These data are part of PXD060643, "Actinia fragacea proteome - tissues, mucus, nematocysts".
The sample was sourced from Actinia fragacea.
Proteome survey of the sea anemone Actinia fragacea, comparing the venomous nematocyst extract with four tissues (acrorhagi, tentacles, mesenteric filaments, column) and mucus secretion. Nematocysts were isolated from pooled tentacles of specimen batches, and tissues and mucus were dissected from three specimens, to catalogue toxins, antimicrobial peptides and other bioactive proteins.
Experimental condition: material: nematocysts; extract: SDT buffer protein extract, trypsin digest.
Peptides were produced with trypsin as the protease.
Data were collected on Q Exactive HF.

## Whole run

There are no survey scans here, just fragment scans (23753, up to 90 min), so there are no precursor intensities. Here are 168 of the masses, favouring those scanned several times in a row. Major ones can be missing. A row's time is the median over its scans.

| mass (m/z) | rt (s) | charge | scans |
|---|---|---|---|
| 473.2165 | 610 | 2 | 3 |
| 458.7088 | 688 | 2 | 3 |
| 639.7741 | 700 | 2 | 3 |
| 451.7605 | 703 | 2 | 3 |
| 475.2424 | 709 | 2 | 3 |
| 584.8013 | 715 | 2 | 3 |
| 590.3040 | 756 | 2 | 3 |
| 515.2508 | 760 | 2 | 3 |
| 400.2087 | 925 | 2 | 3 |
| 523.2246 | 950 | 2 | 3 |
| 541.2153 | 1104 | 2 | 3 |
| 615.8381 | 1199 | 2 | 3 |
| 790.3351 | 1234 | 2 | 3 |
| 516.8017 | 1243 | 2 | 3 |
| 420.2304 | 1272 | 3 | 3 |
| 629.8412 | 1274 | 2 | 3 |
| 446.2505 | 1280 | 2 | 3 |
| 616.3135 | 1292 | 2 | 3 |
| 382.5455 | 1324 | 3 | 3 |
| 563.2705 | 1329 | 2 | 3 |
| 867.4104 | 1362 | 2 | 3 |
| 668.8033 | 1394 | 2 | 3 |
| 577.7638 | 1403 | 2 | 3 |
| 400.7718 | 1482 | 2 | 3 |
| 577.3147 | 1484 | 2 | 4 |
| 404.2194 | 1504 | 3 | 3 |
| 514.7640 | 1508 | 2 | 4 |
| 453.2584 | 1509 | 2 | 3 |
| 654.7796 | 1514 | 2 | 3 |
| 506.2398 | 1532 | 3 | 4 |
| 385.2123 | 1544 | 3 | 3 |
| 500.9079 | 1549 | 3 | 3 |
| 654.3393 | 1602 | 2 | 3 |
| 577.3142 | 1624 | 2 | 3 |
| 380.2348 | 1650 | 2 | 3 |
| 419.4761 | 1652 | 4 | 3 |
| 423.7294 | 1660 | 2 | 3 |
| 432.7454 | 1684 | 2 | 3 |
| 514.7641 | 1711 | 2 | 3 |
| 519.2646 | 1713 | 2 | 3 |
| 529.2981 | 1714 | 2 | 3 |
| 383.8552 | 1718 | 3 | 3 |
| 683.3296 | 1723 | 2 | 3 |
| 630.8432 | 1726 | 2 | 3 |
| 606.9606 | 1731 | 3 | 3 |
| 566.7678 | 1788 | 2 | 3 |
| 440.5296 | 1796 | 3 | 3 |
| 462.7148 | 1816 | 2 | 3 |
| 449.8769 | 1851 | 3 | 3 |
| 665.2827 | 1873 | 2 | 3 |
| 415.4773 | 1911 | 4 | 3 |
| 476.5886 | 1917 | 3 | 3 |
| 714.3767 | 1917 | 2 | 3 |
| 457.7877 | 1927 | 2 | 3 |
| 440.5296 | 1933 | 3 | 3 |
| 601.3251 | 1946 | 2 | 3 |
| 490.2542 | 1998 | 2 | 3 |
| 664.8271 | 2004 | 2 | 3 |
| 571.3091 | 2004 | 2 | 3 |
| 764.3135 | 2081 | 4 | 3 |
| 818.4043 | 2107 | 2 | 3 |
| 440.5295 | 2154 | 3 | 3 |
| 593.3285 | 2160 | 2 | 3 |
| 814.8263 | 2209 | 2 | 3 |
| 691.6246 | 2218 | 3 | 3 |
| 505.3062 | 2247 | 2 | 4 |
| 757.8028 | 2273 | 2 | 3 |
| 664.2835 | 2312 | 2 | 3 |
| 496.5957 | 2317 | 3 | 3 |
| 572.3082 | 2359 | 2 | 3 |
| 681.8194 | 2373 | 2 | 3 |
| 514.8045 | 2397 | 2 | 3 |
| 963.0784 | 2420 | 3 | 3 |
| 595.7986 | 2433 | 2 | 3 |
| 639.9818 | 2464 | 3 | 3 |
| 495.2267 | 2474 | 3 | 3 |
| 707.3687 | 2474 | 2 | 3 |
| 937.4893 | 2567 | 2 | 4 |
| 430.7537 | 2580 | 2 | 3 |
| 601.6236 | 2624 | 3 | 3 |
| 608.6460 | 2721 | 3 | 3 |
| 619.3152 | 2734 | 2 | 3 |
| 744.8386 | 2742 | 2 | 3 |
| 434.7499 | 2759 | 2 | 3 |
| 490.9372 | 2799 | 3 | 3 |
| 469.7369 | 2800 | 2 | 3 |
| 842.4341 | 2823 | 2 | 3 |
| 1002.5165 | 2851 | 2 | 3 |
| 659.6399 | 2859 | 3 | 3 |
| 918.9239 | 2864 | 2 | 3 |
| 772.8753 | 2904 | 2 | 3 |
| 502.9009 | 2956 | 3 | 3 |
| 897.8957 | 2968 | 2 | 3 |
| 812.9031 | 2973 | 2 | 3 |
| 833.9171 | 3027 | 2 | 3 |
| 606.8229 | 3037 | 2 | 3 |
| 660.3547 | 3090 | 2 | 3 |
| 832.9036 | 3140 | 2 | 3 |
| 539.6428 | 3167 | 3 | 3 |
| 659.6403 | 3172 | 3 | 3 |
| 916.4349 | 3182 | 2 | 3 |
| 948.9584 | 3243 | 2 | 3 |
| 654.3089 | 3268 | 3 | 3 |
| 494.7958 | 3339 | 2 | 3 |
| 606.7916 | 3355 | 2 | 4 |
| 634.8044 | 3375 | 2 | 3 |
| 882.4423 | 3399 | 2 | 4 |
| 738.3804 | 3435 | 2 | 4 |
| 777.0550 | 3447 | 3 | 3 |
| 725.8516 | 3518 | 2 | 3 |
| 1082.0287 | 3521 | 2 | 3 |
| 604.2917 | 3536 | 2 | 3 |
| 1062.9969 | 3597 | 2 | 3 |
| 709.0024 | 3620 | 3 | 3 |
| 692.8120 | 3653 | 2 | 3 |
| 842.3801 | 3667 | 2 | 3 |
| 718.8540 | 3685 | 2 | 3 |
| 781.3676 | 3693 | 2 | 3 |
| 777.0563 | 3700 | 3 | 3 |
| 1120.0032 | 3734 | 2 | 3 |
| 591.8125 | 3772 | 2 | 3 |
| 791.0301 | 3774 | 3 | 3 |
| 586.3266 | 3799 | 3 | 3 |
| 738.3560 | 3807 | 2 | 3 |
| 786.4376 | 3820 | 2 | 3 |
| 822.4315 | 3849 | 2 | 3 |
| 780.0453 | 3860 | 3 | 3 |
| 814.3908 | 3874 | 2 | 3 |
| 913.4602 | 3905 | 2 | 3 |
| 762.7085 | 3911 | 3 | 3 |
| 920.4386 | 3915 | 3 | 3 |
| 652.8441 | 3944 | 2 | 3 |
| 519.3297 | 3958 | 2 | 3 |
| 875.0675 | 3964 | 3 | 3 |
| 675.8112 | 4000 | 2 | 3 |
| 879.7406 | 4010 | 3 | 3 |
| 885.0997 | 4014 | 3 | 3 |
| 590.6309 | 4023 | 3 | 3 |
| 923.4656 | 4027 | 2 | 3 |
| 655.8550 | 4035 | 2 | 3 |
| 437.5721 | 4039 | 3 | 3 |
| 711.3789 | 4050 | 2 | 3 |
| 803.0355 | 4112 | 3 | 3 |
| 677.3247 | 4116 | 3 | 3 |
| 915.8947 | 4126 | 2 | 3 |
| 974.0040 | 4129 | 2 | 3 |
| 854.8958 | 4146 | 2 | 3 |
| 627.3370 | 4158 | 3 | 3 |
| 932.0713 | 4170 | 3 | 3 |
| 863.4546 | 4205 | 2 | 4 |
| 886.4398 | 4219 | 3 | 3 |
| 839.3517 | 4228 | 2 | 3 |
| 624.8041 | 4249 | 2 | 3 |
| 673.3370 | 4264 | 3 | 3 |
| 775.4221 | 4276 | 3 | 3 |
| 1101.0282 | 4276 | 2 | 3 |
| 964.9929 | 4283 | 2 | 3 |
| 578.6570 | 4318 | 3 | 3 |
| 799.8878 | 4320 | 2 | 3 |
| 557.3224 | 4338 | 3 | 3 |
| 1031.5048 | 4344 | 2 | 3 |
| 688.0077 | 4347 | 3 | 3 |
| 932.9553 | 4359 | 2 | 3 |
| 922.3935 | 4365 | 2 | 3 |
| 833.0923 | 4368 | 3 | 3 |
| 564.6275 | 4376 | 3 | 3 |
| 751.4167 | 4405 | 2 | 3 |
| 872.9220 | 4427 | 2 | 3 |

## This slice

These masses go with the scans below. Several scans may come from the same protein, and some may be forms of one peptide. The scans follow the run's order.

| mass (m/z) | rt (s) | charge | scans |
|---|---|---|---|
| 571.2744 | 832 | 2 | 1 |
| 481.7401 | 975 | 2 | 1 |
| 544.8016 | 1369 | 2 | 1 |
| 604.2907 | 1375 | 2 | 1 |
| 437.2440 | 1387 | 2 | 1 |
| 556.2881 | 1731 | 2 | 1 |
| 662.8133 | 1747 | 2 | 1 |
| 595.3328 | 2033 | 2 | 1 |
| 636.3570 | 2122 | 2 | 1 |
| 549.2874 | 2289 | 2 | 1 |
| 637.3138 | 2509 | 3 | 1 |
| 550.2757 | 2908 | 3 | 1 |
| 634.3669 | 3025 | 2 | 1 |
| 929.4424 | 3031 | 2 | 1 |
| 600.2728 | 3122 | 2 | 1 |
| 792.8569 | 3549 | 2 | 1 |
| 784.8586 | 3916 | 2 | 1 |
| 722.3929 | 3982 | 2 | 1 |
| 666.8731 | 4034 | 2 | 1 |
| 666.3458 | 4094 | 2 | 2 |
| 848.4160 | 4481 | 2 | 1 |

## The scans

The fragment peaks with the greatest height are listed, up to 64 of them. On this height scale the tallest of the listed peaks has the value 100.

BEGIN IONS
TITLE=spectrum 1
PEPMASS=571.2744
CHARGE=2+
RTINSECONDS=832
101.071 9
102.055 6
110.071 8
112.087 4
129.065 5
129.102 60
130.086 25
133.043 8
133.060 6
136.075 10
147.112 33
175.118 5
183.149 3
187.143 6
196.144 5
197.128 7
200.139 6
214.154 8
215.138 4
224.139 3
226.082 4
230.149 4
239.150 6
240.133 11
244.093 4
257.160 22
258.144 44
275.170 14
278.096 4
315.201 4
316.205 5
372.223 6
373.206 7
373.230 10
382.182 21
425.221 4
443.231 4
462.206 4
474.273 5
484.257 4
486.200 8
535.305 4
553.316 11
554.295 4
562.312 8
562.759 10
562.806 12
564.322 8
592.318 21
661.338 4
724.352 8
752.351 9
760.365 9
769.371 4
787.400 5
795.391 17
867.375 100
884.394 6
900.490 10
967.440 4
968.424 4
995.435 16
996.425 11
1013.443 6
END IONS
Fragment annotation:
imm. E 102.055
imm. R-NH3 112.087
y1-H2O 129.102
y1-NH3 130.086
imm. C(cam) 133.043
imm. Y 136.075
y1 147.112
a2 230.149
b2-H2O 240.133
b2 258.144
p-NH3(2+) 562.759
y5 724.352
y6-NH3 867.375
y6 884.394
b7 995.435
y7-NH3 996.425
y7 1013.443
Likeliest peptide: KEC(cam)ERYEK
Est. probability: 35%
Lower-ranked matches: none of these, 65%

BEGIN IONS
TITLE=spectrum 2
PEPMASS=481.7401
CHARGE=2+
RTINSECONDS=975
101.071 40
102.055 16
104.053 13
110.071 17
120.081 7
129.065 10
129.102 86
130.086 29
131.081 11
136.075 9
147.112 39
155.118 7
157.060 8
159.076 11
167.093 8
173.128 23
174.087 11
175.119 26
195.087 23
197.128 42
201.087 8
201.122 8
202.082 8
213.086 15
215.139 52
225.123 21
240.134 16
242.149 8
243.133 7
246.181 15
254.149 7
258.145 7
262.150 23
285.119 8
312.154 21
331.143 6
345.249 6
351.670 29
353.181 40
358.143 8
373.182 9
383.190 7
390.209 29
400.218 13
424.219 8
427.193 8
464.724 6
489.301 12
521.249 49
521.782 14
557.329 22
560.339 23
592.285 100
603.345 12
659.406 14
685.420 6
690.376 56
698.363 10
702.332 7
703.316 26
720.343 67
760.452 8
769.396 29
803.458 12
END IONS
Fragment annotation:
imm. Q 101.071
a1 102.055
imm. M 104.053
y1 175.119
a2 215.139
b2-H2O 225.123
int(LQ) 242.149
b2 243.133
y2 262.150
int(QAM) 331.143
y6-H2O(2+) 351.670
b3-H2O 353.181
y3-NH3 373.182
y3 390.209
b4-H2O 424.219
y4 521.249
y5 592.285
y6-H2O 702.332
y6-NH3 703.316
y6 720.343
Likeliest peptide: ELQAMQSR
Est. probability: 99%
Looks chimeric with: KEAAPMEKPDVVK (3+, m/z 481.26): y1 147.112, y2 246.181, b2 258.145, y3 345.249, b4 400.218, y5 557.329, y6 685.420

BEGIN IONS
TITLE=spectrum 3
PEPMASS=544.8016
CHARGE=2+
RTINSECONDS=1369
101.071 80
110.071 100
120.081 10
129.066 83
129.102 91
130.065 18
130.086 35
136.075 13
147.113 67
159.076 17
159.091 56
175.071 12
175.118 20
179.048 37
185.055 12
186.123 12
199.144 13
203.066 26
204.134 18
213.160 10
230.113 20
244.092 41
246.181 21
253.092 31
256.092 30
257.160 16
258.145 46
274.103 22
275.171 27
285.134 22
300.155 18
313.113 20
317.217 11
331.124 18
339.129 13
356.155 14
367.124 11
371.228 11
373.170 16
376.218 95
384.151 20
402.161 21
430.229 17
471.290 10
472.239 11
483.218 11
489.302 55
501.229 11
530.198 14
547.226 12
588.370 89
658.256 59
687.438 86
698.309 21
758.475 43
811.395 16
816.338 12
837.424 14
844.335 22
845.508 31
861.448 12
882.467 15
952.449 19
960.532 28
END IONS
Fragment annotation:
a2 101.071
b2 129.066
y1-H2O 129.102
y1-NH3 130.086
y1 147.113
int(SA) 159.076
int(DS-CO) 175.071
int(DS-H2O) 185.055
int(VV) 199.144
int(DS) 203.066
int(VI) 213.160
int(TQ) 230.113
b3 244.092
int(ADS-H2O) 256.092
y2-H2O 257.160
y2-NH3 258.145
int(ADS) 274.103
y2 275.171
b4-H2O 313.113
b4 331.124
y7-NH3(2+) 371.228
int(DSAV) 373.170
y3 376.218
b5-H2O 384.151
b5 402.161
y4-H2O 471.290
b6-H2O 483.218
y4 489.302
b6 501.229
y5 588.370
y6 687.438
y7 758.475
y8 845.508
y9 960.532
Likeliest peptide: GADSAVVITQK
Est. probability: 99%
Looks chimeric with: HDYNQWVK (2+, m/z 545.26): y2 246.181, b2 253.092, b4 530.198, b5 658.256, y6 837.424, b6 844.335, y7 952.449

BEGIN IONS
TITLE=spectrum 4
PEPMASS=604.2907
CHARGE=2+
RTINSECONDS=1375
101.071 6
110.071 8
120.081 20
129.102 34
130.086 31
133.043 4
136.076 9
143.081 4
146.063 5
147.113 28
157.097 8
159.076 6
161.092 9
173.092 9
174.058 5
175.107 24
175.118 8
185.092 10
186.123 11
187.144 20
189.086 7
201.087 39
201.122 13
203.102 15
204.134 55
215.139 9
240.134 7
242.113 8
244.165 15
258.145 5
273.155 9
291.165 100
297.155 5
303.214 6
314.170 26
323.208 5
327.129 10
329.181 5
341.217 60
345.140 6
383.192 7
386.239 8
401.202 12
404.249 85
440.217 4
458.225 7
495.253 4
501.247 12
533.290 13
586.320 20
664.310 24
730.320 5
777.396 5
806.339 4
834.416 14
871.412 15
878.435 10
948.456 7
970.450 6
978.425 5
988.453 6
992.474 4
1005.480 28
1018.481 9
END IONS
Fragment annotation:
y1-H2O 129.102
y1-NH3 130.086
imm. C(cam) 133.043
imm. Y 136.076
y1 147.113
a2 175.107
b2-H2O 185.092
b2 203.102
b3-H2O 242.113
y2 244.165
y3-H2O 323.208
y3 341.217
y4 501.247
y5 664.310
y6 777.396
y7 834.416
y8 948.456
y9-NH3 988.453
y9 1005.480
Likeliest peptide: TTGNGIYC(cam)PPK
Est. probability: 99%

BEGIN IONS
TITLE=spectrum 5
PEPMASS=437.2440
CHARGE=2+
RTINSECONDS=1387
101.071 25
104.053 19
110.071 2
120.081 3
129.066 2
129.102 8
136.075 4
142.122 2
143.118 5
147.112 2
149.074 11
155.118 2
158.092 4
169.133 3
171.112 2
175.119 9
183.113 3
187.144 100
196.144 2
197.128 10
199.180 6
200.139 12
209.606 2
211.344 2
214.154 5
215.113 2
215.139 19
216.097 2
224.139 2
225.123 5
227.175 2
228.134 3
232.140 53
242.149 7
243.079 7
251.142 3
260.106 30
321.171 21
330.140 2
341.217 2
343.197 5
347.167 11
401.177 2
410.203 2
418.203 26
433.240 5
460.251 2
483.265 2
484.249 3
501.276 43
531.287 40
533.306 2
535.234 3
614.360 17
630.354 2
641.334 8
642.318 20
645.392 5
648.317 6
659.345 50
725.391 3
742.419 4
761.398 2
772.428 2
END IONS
Fragment annotation:
imm. Q 101.071
y1-NH3 158.092
y1 175.119
a2 187.144
b2-H2O 197.128
y4(2+) 209.606
int(LQ-CO) 214.154
y2-NH3 215.113
b2 215.139
y2 232.140
int(LQ) 242.149
y6-H2O(2+) 321.171
y3-NH3 330.140
b3 343.197
y3 347.167
y4-NH3 401.177
y4 418.203
y5 531.287
y6-H2O 641.334
y6-NH3 642.318
y6 659.345
y7 772.428
Likeliest peptide: TLQLADGR
Est. probability: 99%

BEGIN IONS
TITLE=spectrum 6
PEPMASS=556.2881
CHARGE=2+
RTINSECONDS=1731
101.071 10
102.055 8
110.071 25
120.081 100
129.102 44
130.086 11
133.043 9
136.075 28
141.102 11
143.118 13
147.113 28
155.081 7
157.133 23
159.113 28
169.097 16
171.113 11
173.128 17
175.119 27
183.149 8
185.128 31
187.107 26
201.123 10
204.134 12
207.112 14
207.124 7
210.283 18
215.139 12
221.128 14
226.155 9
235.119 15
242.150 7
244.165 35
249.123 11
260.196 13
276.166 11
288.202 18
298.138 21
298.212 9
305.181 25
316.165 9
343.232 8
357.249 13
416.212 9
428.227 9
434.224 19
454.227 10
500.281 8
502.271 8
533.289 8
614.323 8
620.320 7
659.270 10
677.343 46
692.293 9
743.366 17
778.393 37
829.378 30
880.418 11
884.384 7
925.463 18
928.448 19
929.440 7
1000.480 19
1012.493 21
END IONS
Fragment annotation:
imm. E 102.055
imm. F 120.081
y1-H2O 129.102
y1-NH3 130.086
y1 147.113
a2 159.113
b2-H2O 169.097
b2 187.107
y2 204.134
y3 305.181
b3-H2O 316.165
y4-H2O 416.212
y4 434.224
y9-H2O(2+) 454.227
y5 533.289
y6 620.320
y7 677.343
y8 778.393
y9 925.463
y10 1012.493
Likeliest peptide: VSFTGSVETGK
Est. probability: 99%

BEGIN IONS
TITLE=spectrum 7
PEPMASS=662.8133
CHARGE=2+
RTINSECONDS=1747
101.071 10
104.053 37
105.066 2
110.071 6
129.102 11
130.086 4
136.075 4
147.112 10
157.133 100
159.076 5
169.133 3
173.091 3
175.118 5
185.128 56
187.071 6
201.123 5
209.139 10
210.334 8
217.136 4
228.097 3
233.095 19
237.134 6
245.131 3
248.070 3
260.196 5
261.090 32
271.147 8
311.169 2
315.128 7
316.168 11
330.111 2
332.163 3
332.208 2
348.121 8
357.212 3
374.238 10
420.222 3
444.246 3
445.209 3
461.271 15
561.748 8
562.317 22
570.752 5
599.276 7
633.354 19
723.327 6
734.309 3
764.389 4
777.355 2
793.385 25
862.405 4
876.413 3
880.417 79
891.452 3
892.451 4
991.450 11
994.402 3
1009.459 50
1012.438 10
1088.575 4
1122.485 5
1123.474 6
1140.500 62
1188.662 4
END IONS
Fragment annotation:
imm. M 104.053
y1-H2O 129.102
y1-NH3 130.086
y1 147.112
a2 157.133
int(AT) 173.091
b2 185.128
int(IM-CO) 217.136
int(ME-CO) 233.095
int(IM) 245.131
int(SC(cam)) 248.070
y2 260.196
int(ME) 261.090
b3 316.168
int(MES-H2O) 330.111
int(MES) 348.121
y3-NH3 357.212
y3 374.238
y4-NH3 444.246
b4 445.209
y4 461.271
y10-H2O(2+) 561.748
y5 562.317
y10(2+) 570.752
y6 633.354
y7 793.385
y8-H2O 862.405
y8 880.417
y9-H2O 991.450
y9 1009.459
y10-H2O 1122.485
y10-NH3 1123.474
y10 1140.500
Likeliest peptide: AIMESC(cam)ATSNLK
Est. probability: 99%

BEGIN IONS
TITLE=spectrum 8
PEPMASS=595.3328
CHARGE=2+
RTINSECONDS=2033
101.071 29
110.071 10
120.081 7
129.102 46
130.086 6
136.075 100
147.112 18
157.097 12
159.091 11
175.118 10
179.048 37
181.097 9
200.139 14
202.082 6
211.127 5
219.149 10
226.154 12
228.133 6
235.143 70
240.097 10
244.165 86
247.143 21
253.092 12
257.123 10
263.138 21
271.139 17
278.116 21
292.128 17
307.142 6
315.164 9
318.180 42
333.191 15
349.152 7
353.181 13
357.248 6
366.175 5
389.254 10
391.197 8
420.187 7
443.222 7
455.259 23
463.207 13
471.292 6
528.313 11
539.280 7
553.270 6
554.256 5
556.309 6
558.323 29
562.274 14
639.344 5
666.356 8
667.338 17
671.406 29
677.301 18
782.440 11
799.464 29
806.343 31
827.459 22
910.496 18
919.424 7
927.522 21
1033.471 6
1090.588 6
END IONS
Fragment annotation:
imm. Q 101.071
y1-H2O 129.102
y1-NH3 130.086
imm. Y 136.075
y1 147.112
int(NI-CO) 200.139
int(SN) 202.082
y2-H2O 226.154
int(NI) 228.133
a2 235.143
y2 244.165
int(QQ) 257.123
b2 263.138
int(YQ) 292.128
int(LSN) 315.164
y3 357.248
b3 391.197
int(YQQ) 420.187
int(QLSN) 443.222
y8-H2O(2+) 455.259
y4 471.292
y5 558.323
y6 671.406
y7-NH3 782.440
y7 799.464
y8-NH3 910.496
y8 927.522
y9 1090.588
Likeliest peptide: VYQQLSNIPK
Est. probability: 99%

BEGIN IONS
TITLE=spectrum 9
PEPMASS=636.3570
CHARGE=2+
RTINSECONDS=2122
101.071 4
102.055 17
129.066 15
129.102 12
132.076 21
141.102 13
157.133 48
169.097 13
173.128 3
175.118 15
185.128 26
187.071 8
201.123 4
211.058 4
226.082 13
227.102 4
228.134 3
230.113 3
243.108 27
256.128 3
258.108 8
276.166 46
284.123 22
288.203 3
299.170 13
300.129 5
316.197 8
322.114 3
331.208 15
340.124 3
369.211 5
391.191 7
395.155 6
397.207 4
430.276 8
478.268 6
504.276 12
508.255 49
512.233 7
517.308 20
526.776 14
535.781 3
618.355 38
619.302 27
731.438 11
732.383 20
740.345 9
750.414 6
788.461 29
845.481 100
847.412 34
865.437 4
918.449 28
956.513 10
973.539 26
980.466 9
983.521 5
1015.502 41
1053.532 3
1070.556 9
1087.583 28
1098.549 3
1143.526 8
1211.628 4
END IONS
Fragment annotation:
imm. Q 101.071
a2 157.133
y1 175.118
b2 185.128
int(IN) 228.134
int(NQ) 243.108
b3 299.170
int(NQG) 300.129
y3 331.208
y4 430.276
y10-H2O(2+) 478.268
y5 517.308
y11-NH3(2+) 535.781
y6 618.355
y7 731.438
y8 788.461
y9 845.481
y10-NH3 956.513
y10 973.539
y11-NH3 1070.556
y11 1087.583
Likeliest peptide: AINQGGLTSVGVR
Est. probability: 99%
Looks chimeric with: AGEPADIDIDTR (2+, m/z 636.81): b2 129.066, b3 258.108, y2 276.166, y3 391.191, y4 504.276, y5 619.302, y6 732.383, y7 847.412, y8 918.449, y9 1015.502

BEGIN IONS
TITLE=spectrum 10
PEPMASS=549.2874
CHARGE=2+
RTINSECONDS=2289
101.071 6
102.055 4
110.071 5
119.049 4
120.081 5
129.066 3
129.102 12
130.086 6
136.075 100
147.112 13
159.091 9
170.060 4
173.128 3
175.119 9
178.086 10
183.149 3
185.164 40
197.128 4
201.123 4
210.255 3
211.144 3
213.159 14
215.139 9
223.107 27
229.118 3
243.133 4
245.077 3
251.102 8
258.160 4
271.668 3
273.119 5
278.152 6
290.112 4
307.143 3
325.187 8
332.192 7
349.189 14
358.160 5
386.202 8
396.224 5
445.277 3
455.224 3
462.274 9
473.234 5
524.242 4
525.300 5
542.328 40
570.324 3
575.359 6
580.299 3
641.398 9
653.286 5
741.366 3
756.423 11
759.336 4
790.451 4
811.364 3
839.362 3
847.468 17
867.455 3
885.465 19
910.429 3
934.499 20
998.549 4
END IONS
Fragment annotation:
imm. Q 101.071
y1-H2O 129.102
y1-NH3 130.086
imm. Y 136.075
y1 147.112
a2 223.107
b2 251.102
int(GSQ) 273.119
y2 278.152
b3-H2O 290.112
y3 349.189
int(GSQL) 386.202
y4 462.274
y5 575.359
y7 790.451
y8 847.468
y9 934.499
Likeliest peptide: YSGSQLIAMK
Est. probability: 99%
Looks chimeric with: VLEDVPLNAK (2+, m/z 549.31): b2 213.159, y3 332.192, y4 445.277, y5 542.328, y6 641.398, y7 756.423, y8 885.465, y9 998.549

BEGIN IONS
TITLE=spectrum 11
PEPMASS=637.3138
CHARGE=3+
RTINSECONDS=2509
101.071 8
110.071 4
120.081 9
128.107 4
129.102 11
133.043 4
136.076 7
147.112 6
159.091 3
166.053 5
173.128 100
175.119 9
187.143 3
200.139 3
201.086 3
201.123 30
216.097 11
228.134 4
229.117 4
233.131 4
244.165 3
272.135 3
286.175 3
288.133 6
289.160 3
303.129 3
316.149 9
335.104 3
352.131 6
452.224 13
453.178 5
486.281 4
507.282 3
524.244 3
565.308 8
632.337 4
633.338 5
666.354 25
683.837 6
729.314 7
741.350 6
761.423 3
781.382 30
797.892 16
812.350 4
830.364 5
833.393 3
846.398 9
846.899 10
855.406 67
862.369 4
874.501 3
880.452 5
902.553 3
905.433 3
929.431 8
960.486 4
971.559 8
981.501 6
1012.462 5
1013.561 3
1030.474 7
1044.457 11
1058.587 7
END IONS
Fragment annotation:
imm. Y 136.076
a2 173.128
y1 175.119
b2 201.123
int(DI) 229.117
y2-NH3 272.135
y2 289.160
b3 316.149
y3 452.224
y4 565.308
y5 666.354
y11(2+) 683.837
y12(2+) 741.350
y6 781.382
y13(2+) 797.892
y14-H2O(2+) 846.398
y14-NH3(2+) 846.899
y14(2+) 855.406
y7 880.452
b8 929.431
y8 981.501
b9-H2O 1012.462
b9 1030.474
Likeliest peptide: TVDIDRNDTVDTLYNR
Est. probability: 99%

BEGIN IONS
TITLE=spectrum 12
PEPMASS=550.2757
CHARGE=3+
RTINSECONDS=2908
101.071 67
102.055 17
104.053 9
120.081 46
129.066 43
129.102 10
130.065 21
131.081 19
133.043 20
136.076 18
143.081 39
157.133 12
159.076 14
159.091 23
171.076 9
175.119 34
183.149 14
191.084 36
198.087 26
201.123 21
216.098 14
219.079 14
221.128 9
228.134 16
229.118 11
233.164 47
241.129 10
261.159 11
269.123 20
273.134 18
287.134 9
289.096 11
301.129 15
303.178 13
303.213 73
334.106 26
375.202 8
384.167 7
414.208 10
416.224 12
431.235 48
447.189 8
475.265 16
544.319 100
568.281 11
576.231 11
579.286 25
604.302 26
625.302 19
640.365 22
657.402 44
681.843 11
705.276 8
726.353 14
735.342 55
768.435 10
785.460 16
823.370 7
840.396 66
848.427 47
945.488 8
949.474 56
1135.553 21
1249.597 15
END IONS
Fragment annotation:
a2 101.071
imm. E 102.055
imm. M 104.053
b2 129.066
imm. W 159.091
y1 175.119
b3-H2O 198.087
b3 216.098
b4-H2O 269.123
b4 287.134
y2 303.213
y4 475.265
y9(2+) 568.281
y5 604.302
y10(2+) 625.302
y11(2+) 681.843
y6 735.342
y7 848.427
y8 949.474
y9 1135.553
y10 1249.597
Likeliest peptide: GASAINWTLMEGDKR
Est. probability: 99%
Looks chimeric with: SMDLEEC(cam)QIIQQR (3+, m/z 550.59): b2 219.079, y2 303.178, b3 334.106, y3 431.235, b4 447.189, y4 544.319, b5 576.231, y5 657.402, b6 705.276, y6 785.460, y7 945.488

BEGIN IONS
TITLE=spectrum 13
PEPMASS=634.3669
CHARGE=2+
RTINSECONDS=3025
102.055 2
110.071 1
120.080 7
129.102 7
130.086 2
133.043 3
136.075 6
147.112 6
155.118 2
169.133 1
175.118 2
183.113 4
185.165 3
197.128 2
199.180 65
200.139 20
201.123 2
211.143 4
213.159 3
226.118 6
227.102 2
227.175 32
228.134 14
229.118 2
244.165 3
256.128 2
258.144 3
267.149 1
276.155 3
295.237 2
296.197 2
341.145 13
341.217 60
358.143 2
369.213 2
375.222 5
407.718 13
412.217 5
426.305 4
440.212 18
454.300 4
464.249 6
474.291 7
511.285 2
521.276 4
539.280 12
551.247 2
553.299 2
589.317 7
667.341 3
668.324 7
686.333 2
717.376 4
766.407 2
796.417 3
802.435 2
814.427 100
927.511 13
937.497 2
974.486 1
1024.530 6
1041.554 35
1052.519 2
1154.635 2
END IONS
Fragment annotation:
imm. E 102.055
y1-H2O 129.102
y1-NH3 130.086
y1 147.112
a2 199.180
int(IN-CO) 200.139
int(VE-CO) 201.123
int(LP) 211.143
int(PQ) 226.118
b2 227.175
int(IN) 228.134
int(VE) 229.118
y2-H2O 258.144
y2 276.155
int(PQD) 341.145
b3 341.217
y3 375.222
y7(2+) 407.718
a4 426.305
int(PQDV) 440.212
b4 454.300
y4 474.291
y9(2+) 521.276
int(PQDVV) 539.280
y5 589.317
int(PQDVVE) 668.324
y6 717.376
y7-H2O 796.417
y7 814.427
y8 927.511
y9-NH3 1024.530
y9 1041.554
y10 1154.635
Likeliest peptide: LINLPQDVVEK
Est. probability: 99%

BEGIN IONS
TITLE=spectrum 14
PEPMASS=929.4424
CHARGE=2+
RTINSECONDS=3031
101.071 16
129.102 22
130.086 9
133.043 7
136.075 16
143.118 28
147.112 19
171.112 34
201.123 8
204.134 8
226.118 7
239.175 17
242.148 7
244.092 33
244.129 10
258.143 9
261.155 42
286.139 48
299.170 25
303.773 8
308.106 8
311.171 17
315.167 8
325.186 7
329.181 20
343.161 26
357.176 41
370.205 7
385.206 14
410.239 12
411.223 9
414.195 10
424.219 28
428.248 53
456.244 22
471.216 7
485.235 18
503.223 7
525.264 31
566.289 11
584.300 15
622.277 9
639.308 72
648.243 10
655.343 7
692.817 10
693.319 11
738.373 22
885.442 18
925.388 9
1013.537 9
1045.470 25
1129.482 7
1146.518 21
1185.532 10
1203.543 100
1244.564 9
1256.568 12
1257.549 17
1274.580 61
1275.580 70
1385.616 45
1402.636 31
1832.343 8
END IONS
Fragment annotation:
imm. Q 101.071
y1-H2O 129.102
y1-NH3 130.086
imm. C(cam) 133.043
imm. Y 136.075
a2 143.118
y1 147.112
b2 171.112
int(LQ) 242.148
int(ADG) 244.092
y2-NH3 244.129
a3 258.143
y2 261.155
b3 286.139
int(GLQ) 299.170
int(C(cam)F) 308.106
a4 315.167
b4 343.161
int(ADGL) 357.176
int(GLQA) 370.205
int(DGLQ) 414.195
y3 424.219
a5 428.248
b5 456.244
y4 525.264
b6-H2O 566.289
b6 584.300
y5-NH3 622.277
y5 639.308
b7 655.343
y12-H2O(2+) 692.817
y12-H2O(2+) 13C 693.319
y6 738.373
y7 885.442
y8 1045.470
y9 1146.518
y10-H2O 1185.532
y10 1203.543
y11-H2O 1256.568
y11-NH3 1257.549
y11 1274.580
y11 13C 1275.580
y12-NH3 1385.616
y12 1402.636
Likeliest peptide: VADGLQAGTC(cam)FVNTYNK
Est. probability: 99%

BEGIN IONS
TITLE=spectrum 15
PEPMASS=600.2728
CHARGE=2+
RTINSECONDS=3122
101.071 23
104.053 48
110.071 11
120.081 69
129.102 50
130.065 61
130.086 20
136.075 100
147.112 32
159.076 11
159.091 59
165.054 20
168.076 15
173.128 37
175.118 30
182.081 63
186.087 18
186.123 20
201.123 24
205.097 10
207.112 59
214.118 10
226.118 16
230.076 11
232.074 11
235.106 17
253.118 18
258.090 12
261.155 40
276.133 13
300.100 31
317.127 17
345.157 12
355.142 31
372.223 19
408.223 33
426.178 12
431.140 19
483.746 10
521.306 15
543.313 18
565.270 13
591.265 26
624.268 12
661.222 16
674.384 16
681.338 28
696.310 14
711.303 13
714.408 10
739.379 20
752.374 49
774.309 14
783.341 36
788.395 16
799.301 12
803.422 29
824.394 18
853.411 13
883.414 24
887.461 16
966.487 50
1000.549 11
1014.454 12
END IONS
Fragment annotation:
a1 101.071
imm. M 104.053
imm. F 120.081
y1-H2O 129.102
y1-NH3 130.086
y1 147.112
b2-H2O 168.076
b2 186.087
y2 261.155
b3-NH3 300.100
b3 317.127
int(AC(cam)L) 345.157
y3 408.223
b4-NH3 431.140
y4 521.306
p-H2O(2+) 591.265
b6-H2O 661.222
y5 681.338
y6 752.374
b7-H2O 774.309
y7 883.414
y8 1014.454
Likeliest peptide: QGMMAC(cam)LFNK
Est. probability: 99%

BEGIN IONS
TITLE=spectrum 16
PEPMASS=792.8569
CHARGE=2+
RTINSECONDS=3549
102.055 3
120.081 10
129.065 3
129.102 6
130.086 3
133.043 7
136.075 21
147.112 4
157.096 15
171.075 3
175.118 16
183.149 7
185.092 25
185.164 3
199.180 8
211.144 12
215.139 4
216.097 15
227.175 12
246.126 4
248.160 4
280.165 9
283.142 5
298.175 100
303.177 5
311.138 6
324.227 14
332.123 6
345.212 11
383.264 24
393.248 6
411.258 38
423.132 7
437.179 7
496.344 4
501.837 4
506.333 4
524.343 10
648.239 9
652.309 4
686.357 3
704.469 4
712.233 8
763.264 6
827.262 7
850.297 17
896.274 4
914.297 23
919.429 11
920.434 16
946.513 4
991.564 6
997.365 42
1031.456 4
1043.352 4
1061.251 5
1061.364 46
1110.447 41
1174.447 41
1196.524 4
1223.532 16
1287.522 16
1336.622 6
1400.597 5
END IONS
Fragment annotation:
imm. F 120.081
imm. C(cam) 133.043
a2 157.096
y1 175.118
int(PL-CO) 183.149
b2 185.092
int(LI-CO) 199.180
int(PL) 211.144
int(LI) 227.175
b3-H2O 280.165
b3 298.175
int(PLI) 324.227
a4 383.264
b4-H2O 393.248
b4 411.258
y3 437.179
a5 496.344
b5-H2O 506.333
b5 524.343
y5-CH4SO 648.239
y5 712.233
y6-CH4SO 763.264
y6 827.262
y7-CH4SO 850.297
y7-H2O 896.274
y7 914.297
y8-CH4SO 997.365
y8-H2O 1043.352
y8 1061.364
y9-CH4SO 1110.447
y9 1174.447
y10-CH4SO 1223.532
y10 1287.522
y11-CH4SO 1336.622
Likeliest peptide: SPLIIFSDC(cam)DM(ox)DR
Est. probability: 99%

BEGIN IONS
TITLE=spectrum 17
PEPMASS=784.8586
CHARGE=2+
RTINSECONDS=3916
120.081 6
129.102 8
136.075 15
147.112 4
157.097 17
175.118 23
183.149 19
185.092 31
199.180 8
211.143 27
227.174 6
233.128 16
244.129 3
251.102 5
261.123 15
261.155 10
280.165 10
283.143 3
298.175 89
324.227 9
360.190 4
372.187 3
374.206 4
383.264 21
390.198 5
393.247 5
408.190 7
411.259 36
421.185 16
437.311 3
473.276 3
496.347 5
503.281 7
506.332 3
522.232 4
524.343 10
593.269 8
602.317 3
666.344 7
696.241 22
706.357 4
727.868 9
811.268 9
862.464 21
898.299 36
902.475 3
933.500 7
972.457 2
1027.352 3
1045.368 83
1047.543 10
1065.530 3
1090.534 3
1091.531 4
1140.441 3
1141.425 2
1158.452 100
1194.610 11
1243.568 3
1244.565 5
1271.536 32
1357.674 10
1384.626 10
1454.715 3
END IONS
Compared with scan 16, the neutral mass is about 16.00 Da lighter. Recurring here: scan 16's b2, b3, b4, b5 and y1. Shifted by that mass: scan 16's y3 to 421.185, y5 to 696.241, y6 to 811.268, y7 to 898.299, y8 to 1045.368.
Fragment annotation:
imm. F 120.081
a2 157.097
y1 175.118
b2 185.092
int(LI-CO) 199.180
int(LI) 227.174
b3-H2O 280.165
b3 298.175
int(PLI) 324.227
a4 383.264
b4-H2O 393.247
b4 411.259
y3 421.185
int(PLII) 437.311
a5 496.347
b5-H2O 506.332
b5 524.343
y5 696.241
y6 811.268
y7 898.299
y8-H2O 1027.352
y8 1045.368
y9-H2O 1140.441
y9-NH3 1141.425
y9 1158.452
y10 1271.536
y11 1384.626
Likeliest peptide: SPLIIFSDC(cam)DMDR
Est. probability: 99%
Looks chimeric with: IPYFNAPVYLENK (2+, m/z 784.41): y1 147.112, b2 211.143, y2 261.155, b3 374.206, y3 390.198, y4 503.281, y5 666.344, b6 706.357, y7 862.464, b8 902.475, y8 933.500, y9 1047.543, b9 1065.530, y10 1194.610, y11 1357.674

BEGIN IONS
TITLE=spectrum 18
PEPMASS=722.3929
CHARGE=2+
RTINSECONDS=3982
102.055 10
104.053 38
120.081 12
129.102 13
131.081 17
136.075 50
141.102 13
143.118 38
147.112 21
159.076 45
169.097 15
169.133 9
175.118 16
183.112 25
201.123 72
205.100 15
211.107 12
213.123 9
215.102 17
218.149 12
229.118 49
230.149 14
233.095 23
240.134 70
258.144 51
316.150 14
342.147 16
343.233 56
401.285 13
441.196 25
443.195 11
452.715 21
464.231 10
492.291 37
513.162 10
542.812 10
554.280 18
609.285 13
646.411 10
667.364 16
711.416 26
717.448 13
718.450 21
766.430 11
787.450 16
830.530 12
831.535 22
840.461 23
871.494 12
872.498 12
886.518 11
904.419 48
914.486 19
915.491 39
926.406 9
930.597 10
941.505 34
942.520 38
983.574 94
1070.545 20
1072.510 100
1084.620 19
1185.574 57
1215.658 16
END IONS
Fragment annotation:
a1 102.055
imm. M 104.053
y1-H2O 129.102
y1 147.112
a2 201.123
b2-H2O 211.107
y2 218.149
b2 229.118
b3-H2O 342.147
int(PVED) 441.196
b4-H2O 443.195
y9(2+) 492.291
y10(2+) 542.812
int(PVEDL) 554.280
int(PVEDLI) 667.364
y7 787.450
y8 886.518
y9 983.574
y10 1084.620
y11 1215.658
Likeliest peptide: EVMTPVEDLIVAK
Est. probability: 99%

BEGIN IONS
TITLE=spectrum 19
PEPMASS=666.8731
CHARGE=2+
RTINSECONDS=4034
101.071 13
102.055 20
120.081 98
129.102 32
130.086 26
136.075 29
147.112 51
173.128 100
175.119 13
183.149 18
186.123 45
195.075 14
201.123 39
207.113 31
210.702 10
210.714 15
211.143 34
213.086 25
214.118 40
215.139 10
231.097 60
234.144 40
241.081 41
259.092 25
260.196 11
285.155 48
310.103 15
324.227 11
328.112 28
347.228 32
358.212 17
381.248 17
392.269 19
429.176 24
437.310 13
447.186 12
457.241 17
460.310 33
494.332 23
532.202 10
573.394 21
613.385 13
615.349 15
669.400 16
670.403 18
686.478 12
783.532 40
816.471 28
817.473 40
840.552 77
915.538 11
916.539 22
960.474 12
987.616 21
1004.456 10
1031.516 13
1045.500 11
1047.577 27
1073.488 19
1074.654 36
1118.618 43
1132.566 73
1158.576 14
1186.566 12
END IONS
Fragment annotation:
a1 102.055
imm. F 120.081
y1-H2O 129.102
y1-NH3 130.086
y1 147.112
a2 231.097
y2 234.144
b2-H2O 241.081
b2 259.092
int(PII) 324.227
b3-H2O 328.112
y3 347.228
int(GPII) 381.248
y7(2+) 392.269
int(PIII) 437.310
y4 460.310
b5-H2O 532.202
y5 573.394
y6 686.478
y7 783.532
y8 840.552
y9 987.616
y10 1074.654
Likeliest peptide: EESFGPIIIISK
Est. probability: 99%

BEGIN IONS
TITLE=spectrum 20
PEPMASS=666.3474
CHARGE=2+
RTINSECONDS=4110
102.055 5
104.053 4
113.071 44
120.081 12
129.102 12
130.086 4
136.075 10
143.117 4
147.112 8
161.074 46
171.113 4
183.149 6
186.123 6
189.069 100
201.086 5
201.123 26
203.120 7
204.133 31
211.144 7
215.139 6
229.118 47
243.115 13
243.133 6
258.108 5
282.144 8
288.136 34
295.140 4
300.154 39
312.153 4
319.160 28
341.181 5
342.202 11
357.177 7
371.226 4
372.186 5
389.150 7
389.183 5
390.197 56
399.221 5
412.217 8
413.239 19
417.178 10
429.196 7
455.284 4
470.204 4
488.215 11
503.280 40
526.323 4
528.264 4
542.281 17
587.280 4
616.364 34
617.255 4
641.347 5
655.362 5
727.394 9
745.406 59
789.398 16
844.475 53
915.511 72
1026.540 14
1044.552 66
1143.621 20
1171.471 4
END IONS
Fragment annotation:
imm. E 102.055
imm. M 104.053
y1-H2O 129.102
y1-NH3 130.086
int(AV-CO) 143.117
y1 147.112
a2 161.074
int(AV) 171.113
y2-H2O 186.123
b2 189.069
int(EA) 201.086
int(VE-CO) 201.123
y2 204.133
int(EL-CO) 215.139
int(VE) 229.118
int(EL) 243.133
int(VEA-H2O) 282.144
b3 288.136
int(VEA) 300.154
y3 319.160
int(VEL) 342.202
int(IADG) 357.177
y4-H2O 372.186
a4 389.183
y4 390.197
int(VEAV) 399.221
int(AVEL) 413.239
b4 417.178
int(EAVE) 429.196
int(VELI) 455.284
b5-H2O 470.204
b5 488.215
y5 503.280
b6 587.280
y6 616.364
y7-H2O 727.394
y7 745.406
y8 844.475
y9 915.511
y10-H2O 1026.540
y10 1044.552
y11 1143.621
Likeliest peptide: GMVEAVELIADGK
Est. probability: 99%

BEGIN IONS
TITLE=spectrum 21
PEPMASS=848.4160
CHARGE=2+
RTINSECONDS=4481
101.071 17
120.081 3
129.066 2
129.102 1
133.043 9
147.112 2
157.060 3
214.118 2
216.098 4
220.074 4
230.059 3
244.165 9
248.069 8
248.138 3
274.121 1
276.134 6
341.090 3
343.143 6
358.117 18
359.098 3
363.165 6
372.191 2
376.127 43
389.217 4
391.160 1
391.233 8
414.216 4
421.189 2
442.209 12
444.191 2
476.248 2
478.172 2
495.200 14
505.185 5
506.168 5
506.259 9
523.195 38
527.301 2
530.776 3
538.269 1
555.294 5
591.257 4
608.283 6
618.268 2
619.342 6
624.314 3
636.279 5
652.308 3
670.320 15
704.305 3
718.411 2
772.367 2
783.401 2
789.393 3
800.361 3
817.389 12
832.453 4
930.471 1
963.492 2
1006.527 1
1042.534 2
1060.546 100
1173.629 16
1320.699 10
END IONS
Fragment annotation:
imm. Q 101.071
imm. F 120.081
y1-H2O 129.102
a1 133.043
y1 147.112
int(NV) 214.118
int(SQ) 216.098
a2 220.074
b2-H2O 230.059
y2 244.165
b2 248.069
int(QF-CO) 248.138
int(QF) 276.134
int(PMN) 343.143
b3-H2O 358.117
b3-NH3 359.098
int(SQF) 363.165
b3 376.127
int(QFI) 389.217
y3 391.233
int(PMNV) 442.209
int(SQFI) 476.248
a4 495.200
b4-H2O 505.185
b4-NH3 506.168
y4 506.259
b4 523.195
y9(2+) 530.776
int(PMNVI) 555.294
a5 608.283
b5-H2O 618.268
y5 619.342
b5 636.279
int(PMNVID) 670.320
y6 718.411
y7 832.453
y8 963.492
y9-H2O 1042.534
y9 1060.546
y10 1173.629
y11 1320.699
Likeliest peptide: C(cam)SQFIPMNVIDFPK
Est. probability: 99%

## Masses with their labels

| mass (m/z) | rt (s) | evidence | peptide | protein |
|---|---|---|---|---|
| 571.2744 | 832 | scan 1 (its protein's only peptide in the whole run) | KEC(cam)ERYEK (only a guess) | Thyroid receptor-interacting protein 11-like isoform X1 (A0A6P8I0I9), if the peptide is right (rests on one peptide) |
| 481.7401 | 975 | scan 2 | ELQAMQSR | Ribosome-binding protein 1-like (A0A6P8IH09) |
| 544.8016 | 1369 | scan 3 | GADSAVVITQK | Proteasome subunit alpha type (A0A6P8HSN0) |
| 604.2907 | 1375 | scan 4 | TTGNGIYC(cam)PPK | 26S proteasome non-ATPase regulatory subunit 11A-like (A0A6P8HG69) |
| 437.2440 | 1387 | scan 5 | TLQLADGR | 10-formyltetrahydrofolate dehydrogenase (A0A6P8IXC6) |
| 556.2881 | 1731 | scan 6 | VSFTGSVETGK | 4-trimethylaminobutyraldehyde dehydrogenase-like (A0A6P8IE98) |
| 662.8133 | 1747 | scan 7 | AIMESC(cam)ATSNLK | 10-formyltetrahydrofolate dehydrogenase (A0A6P8IXC6) |
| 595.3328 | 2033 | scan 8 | VYQQLSNIPK | 26S proteasome non-ATPase regulatory subunit 11A-like (A0A6P8HG69) |
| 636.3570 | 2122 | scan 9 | AINQGGLTSVGVR | Proteasome subunit alpha type (A0A6P8HSN0) |
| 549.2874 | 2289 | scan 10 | YSGSQLIAMK | 26S proteasome non-ATPase regulatory subunit 11A-like (A0A6P8HG69) |
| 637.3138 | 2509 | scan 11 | TVDIDRNDTVDTLYNR | 10-formyltetrahydrofolate dehydrogenase (A0A6P8IXC6) |
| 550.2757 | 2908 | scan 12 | GASAINWTLMEGDKR | 10-formyltetrahydrofolate dehydrogenase (A0A6P8IXC6) |
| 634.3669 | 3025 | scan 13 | LINLPQDVVEK | 26S proteasome non-ATPase regulatory subunit 11A-like (A0A6P8HG69) |
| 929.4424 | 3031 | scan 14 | VADGLQAGTC(cam)FVNTYNK | 10-formyltetrahydrofolate dehydrogenase (A0A6P8IXC6) |
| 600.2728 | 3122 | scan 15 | QGMMAC(cam)LFNK | 10-formyltetrahydrofolate dehydrogenase (A0A6P8IXC6) |
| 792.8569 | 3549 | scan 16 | SPLIIFSDC(cam)DM(ox)DR | 10-formyltetrahydrofolate dehydrogenase (A0A6P8IXC6) |
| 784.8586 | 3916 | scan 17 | SPLIIFSDC(cam)DMDR | 10-formyltetrahydrofolate dehydrogenase (A0A6P8IXC6) |
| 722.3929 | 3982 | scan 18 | EVMTPVEDLIVAK | Inosine-5'-monophosphate dehydrogenase (A0A6P8IV62) |
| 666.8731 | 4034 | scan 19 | EESFGPIIIISK | 10-formyltetrahydrofolate dehydrogenase (A0A6P8IXC6) |
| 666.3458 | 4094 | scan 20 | GMVEAVELIADGK | 10-formyltetrahydrofolate dehydrogenase (A0A6P8IXC6) |
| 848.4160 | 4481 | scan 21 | C(cam)SQFIPMNVIDFPK | 10-formyltetrahydrofolate dehydrogenase (A0A6P8IXC6) |

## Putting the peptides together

- Scans 3 and 9: 2 peptides of Proteasome subunit alpha type (LOC116294897, A0A6P8HSN0, Actinia tenebrosa). These scans cover residues 31-54 of its 246 residues.
- Scans 4, 8, 10 and 13: 4 peptides of 26S proteasome non-ATPase regulatory subunit 11A-like (LOC116290977, A0A6P8HG69, Actinia tenebrosa). These scans cover residues 202-211, 221-231, 304-313 and 378-388 of its 447 residues.
- Scans 5, 7, 11, 12, 14, 15, 16, 17, 19, 20 and 21: 10 peptides of 10-formyltetrahydrofolate dehydrogenase (LOC116305890, A0A6P8IXC6, Actinia tenebrosa). These scans cover residues 111-124, 140-154, 176-191, 200-212, 317-324, 681-692, 702-714, 718-727, 827-838 and 873-889 of its 926 residues.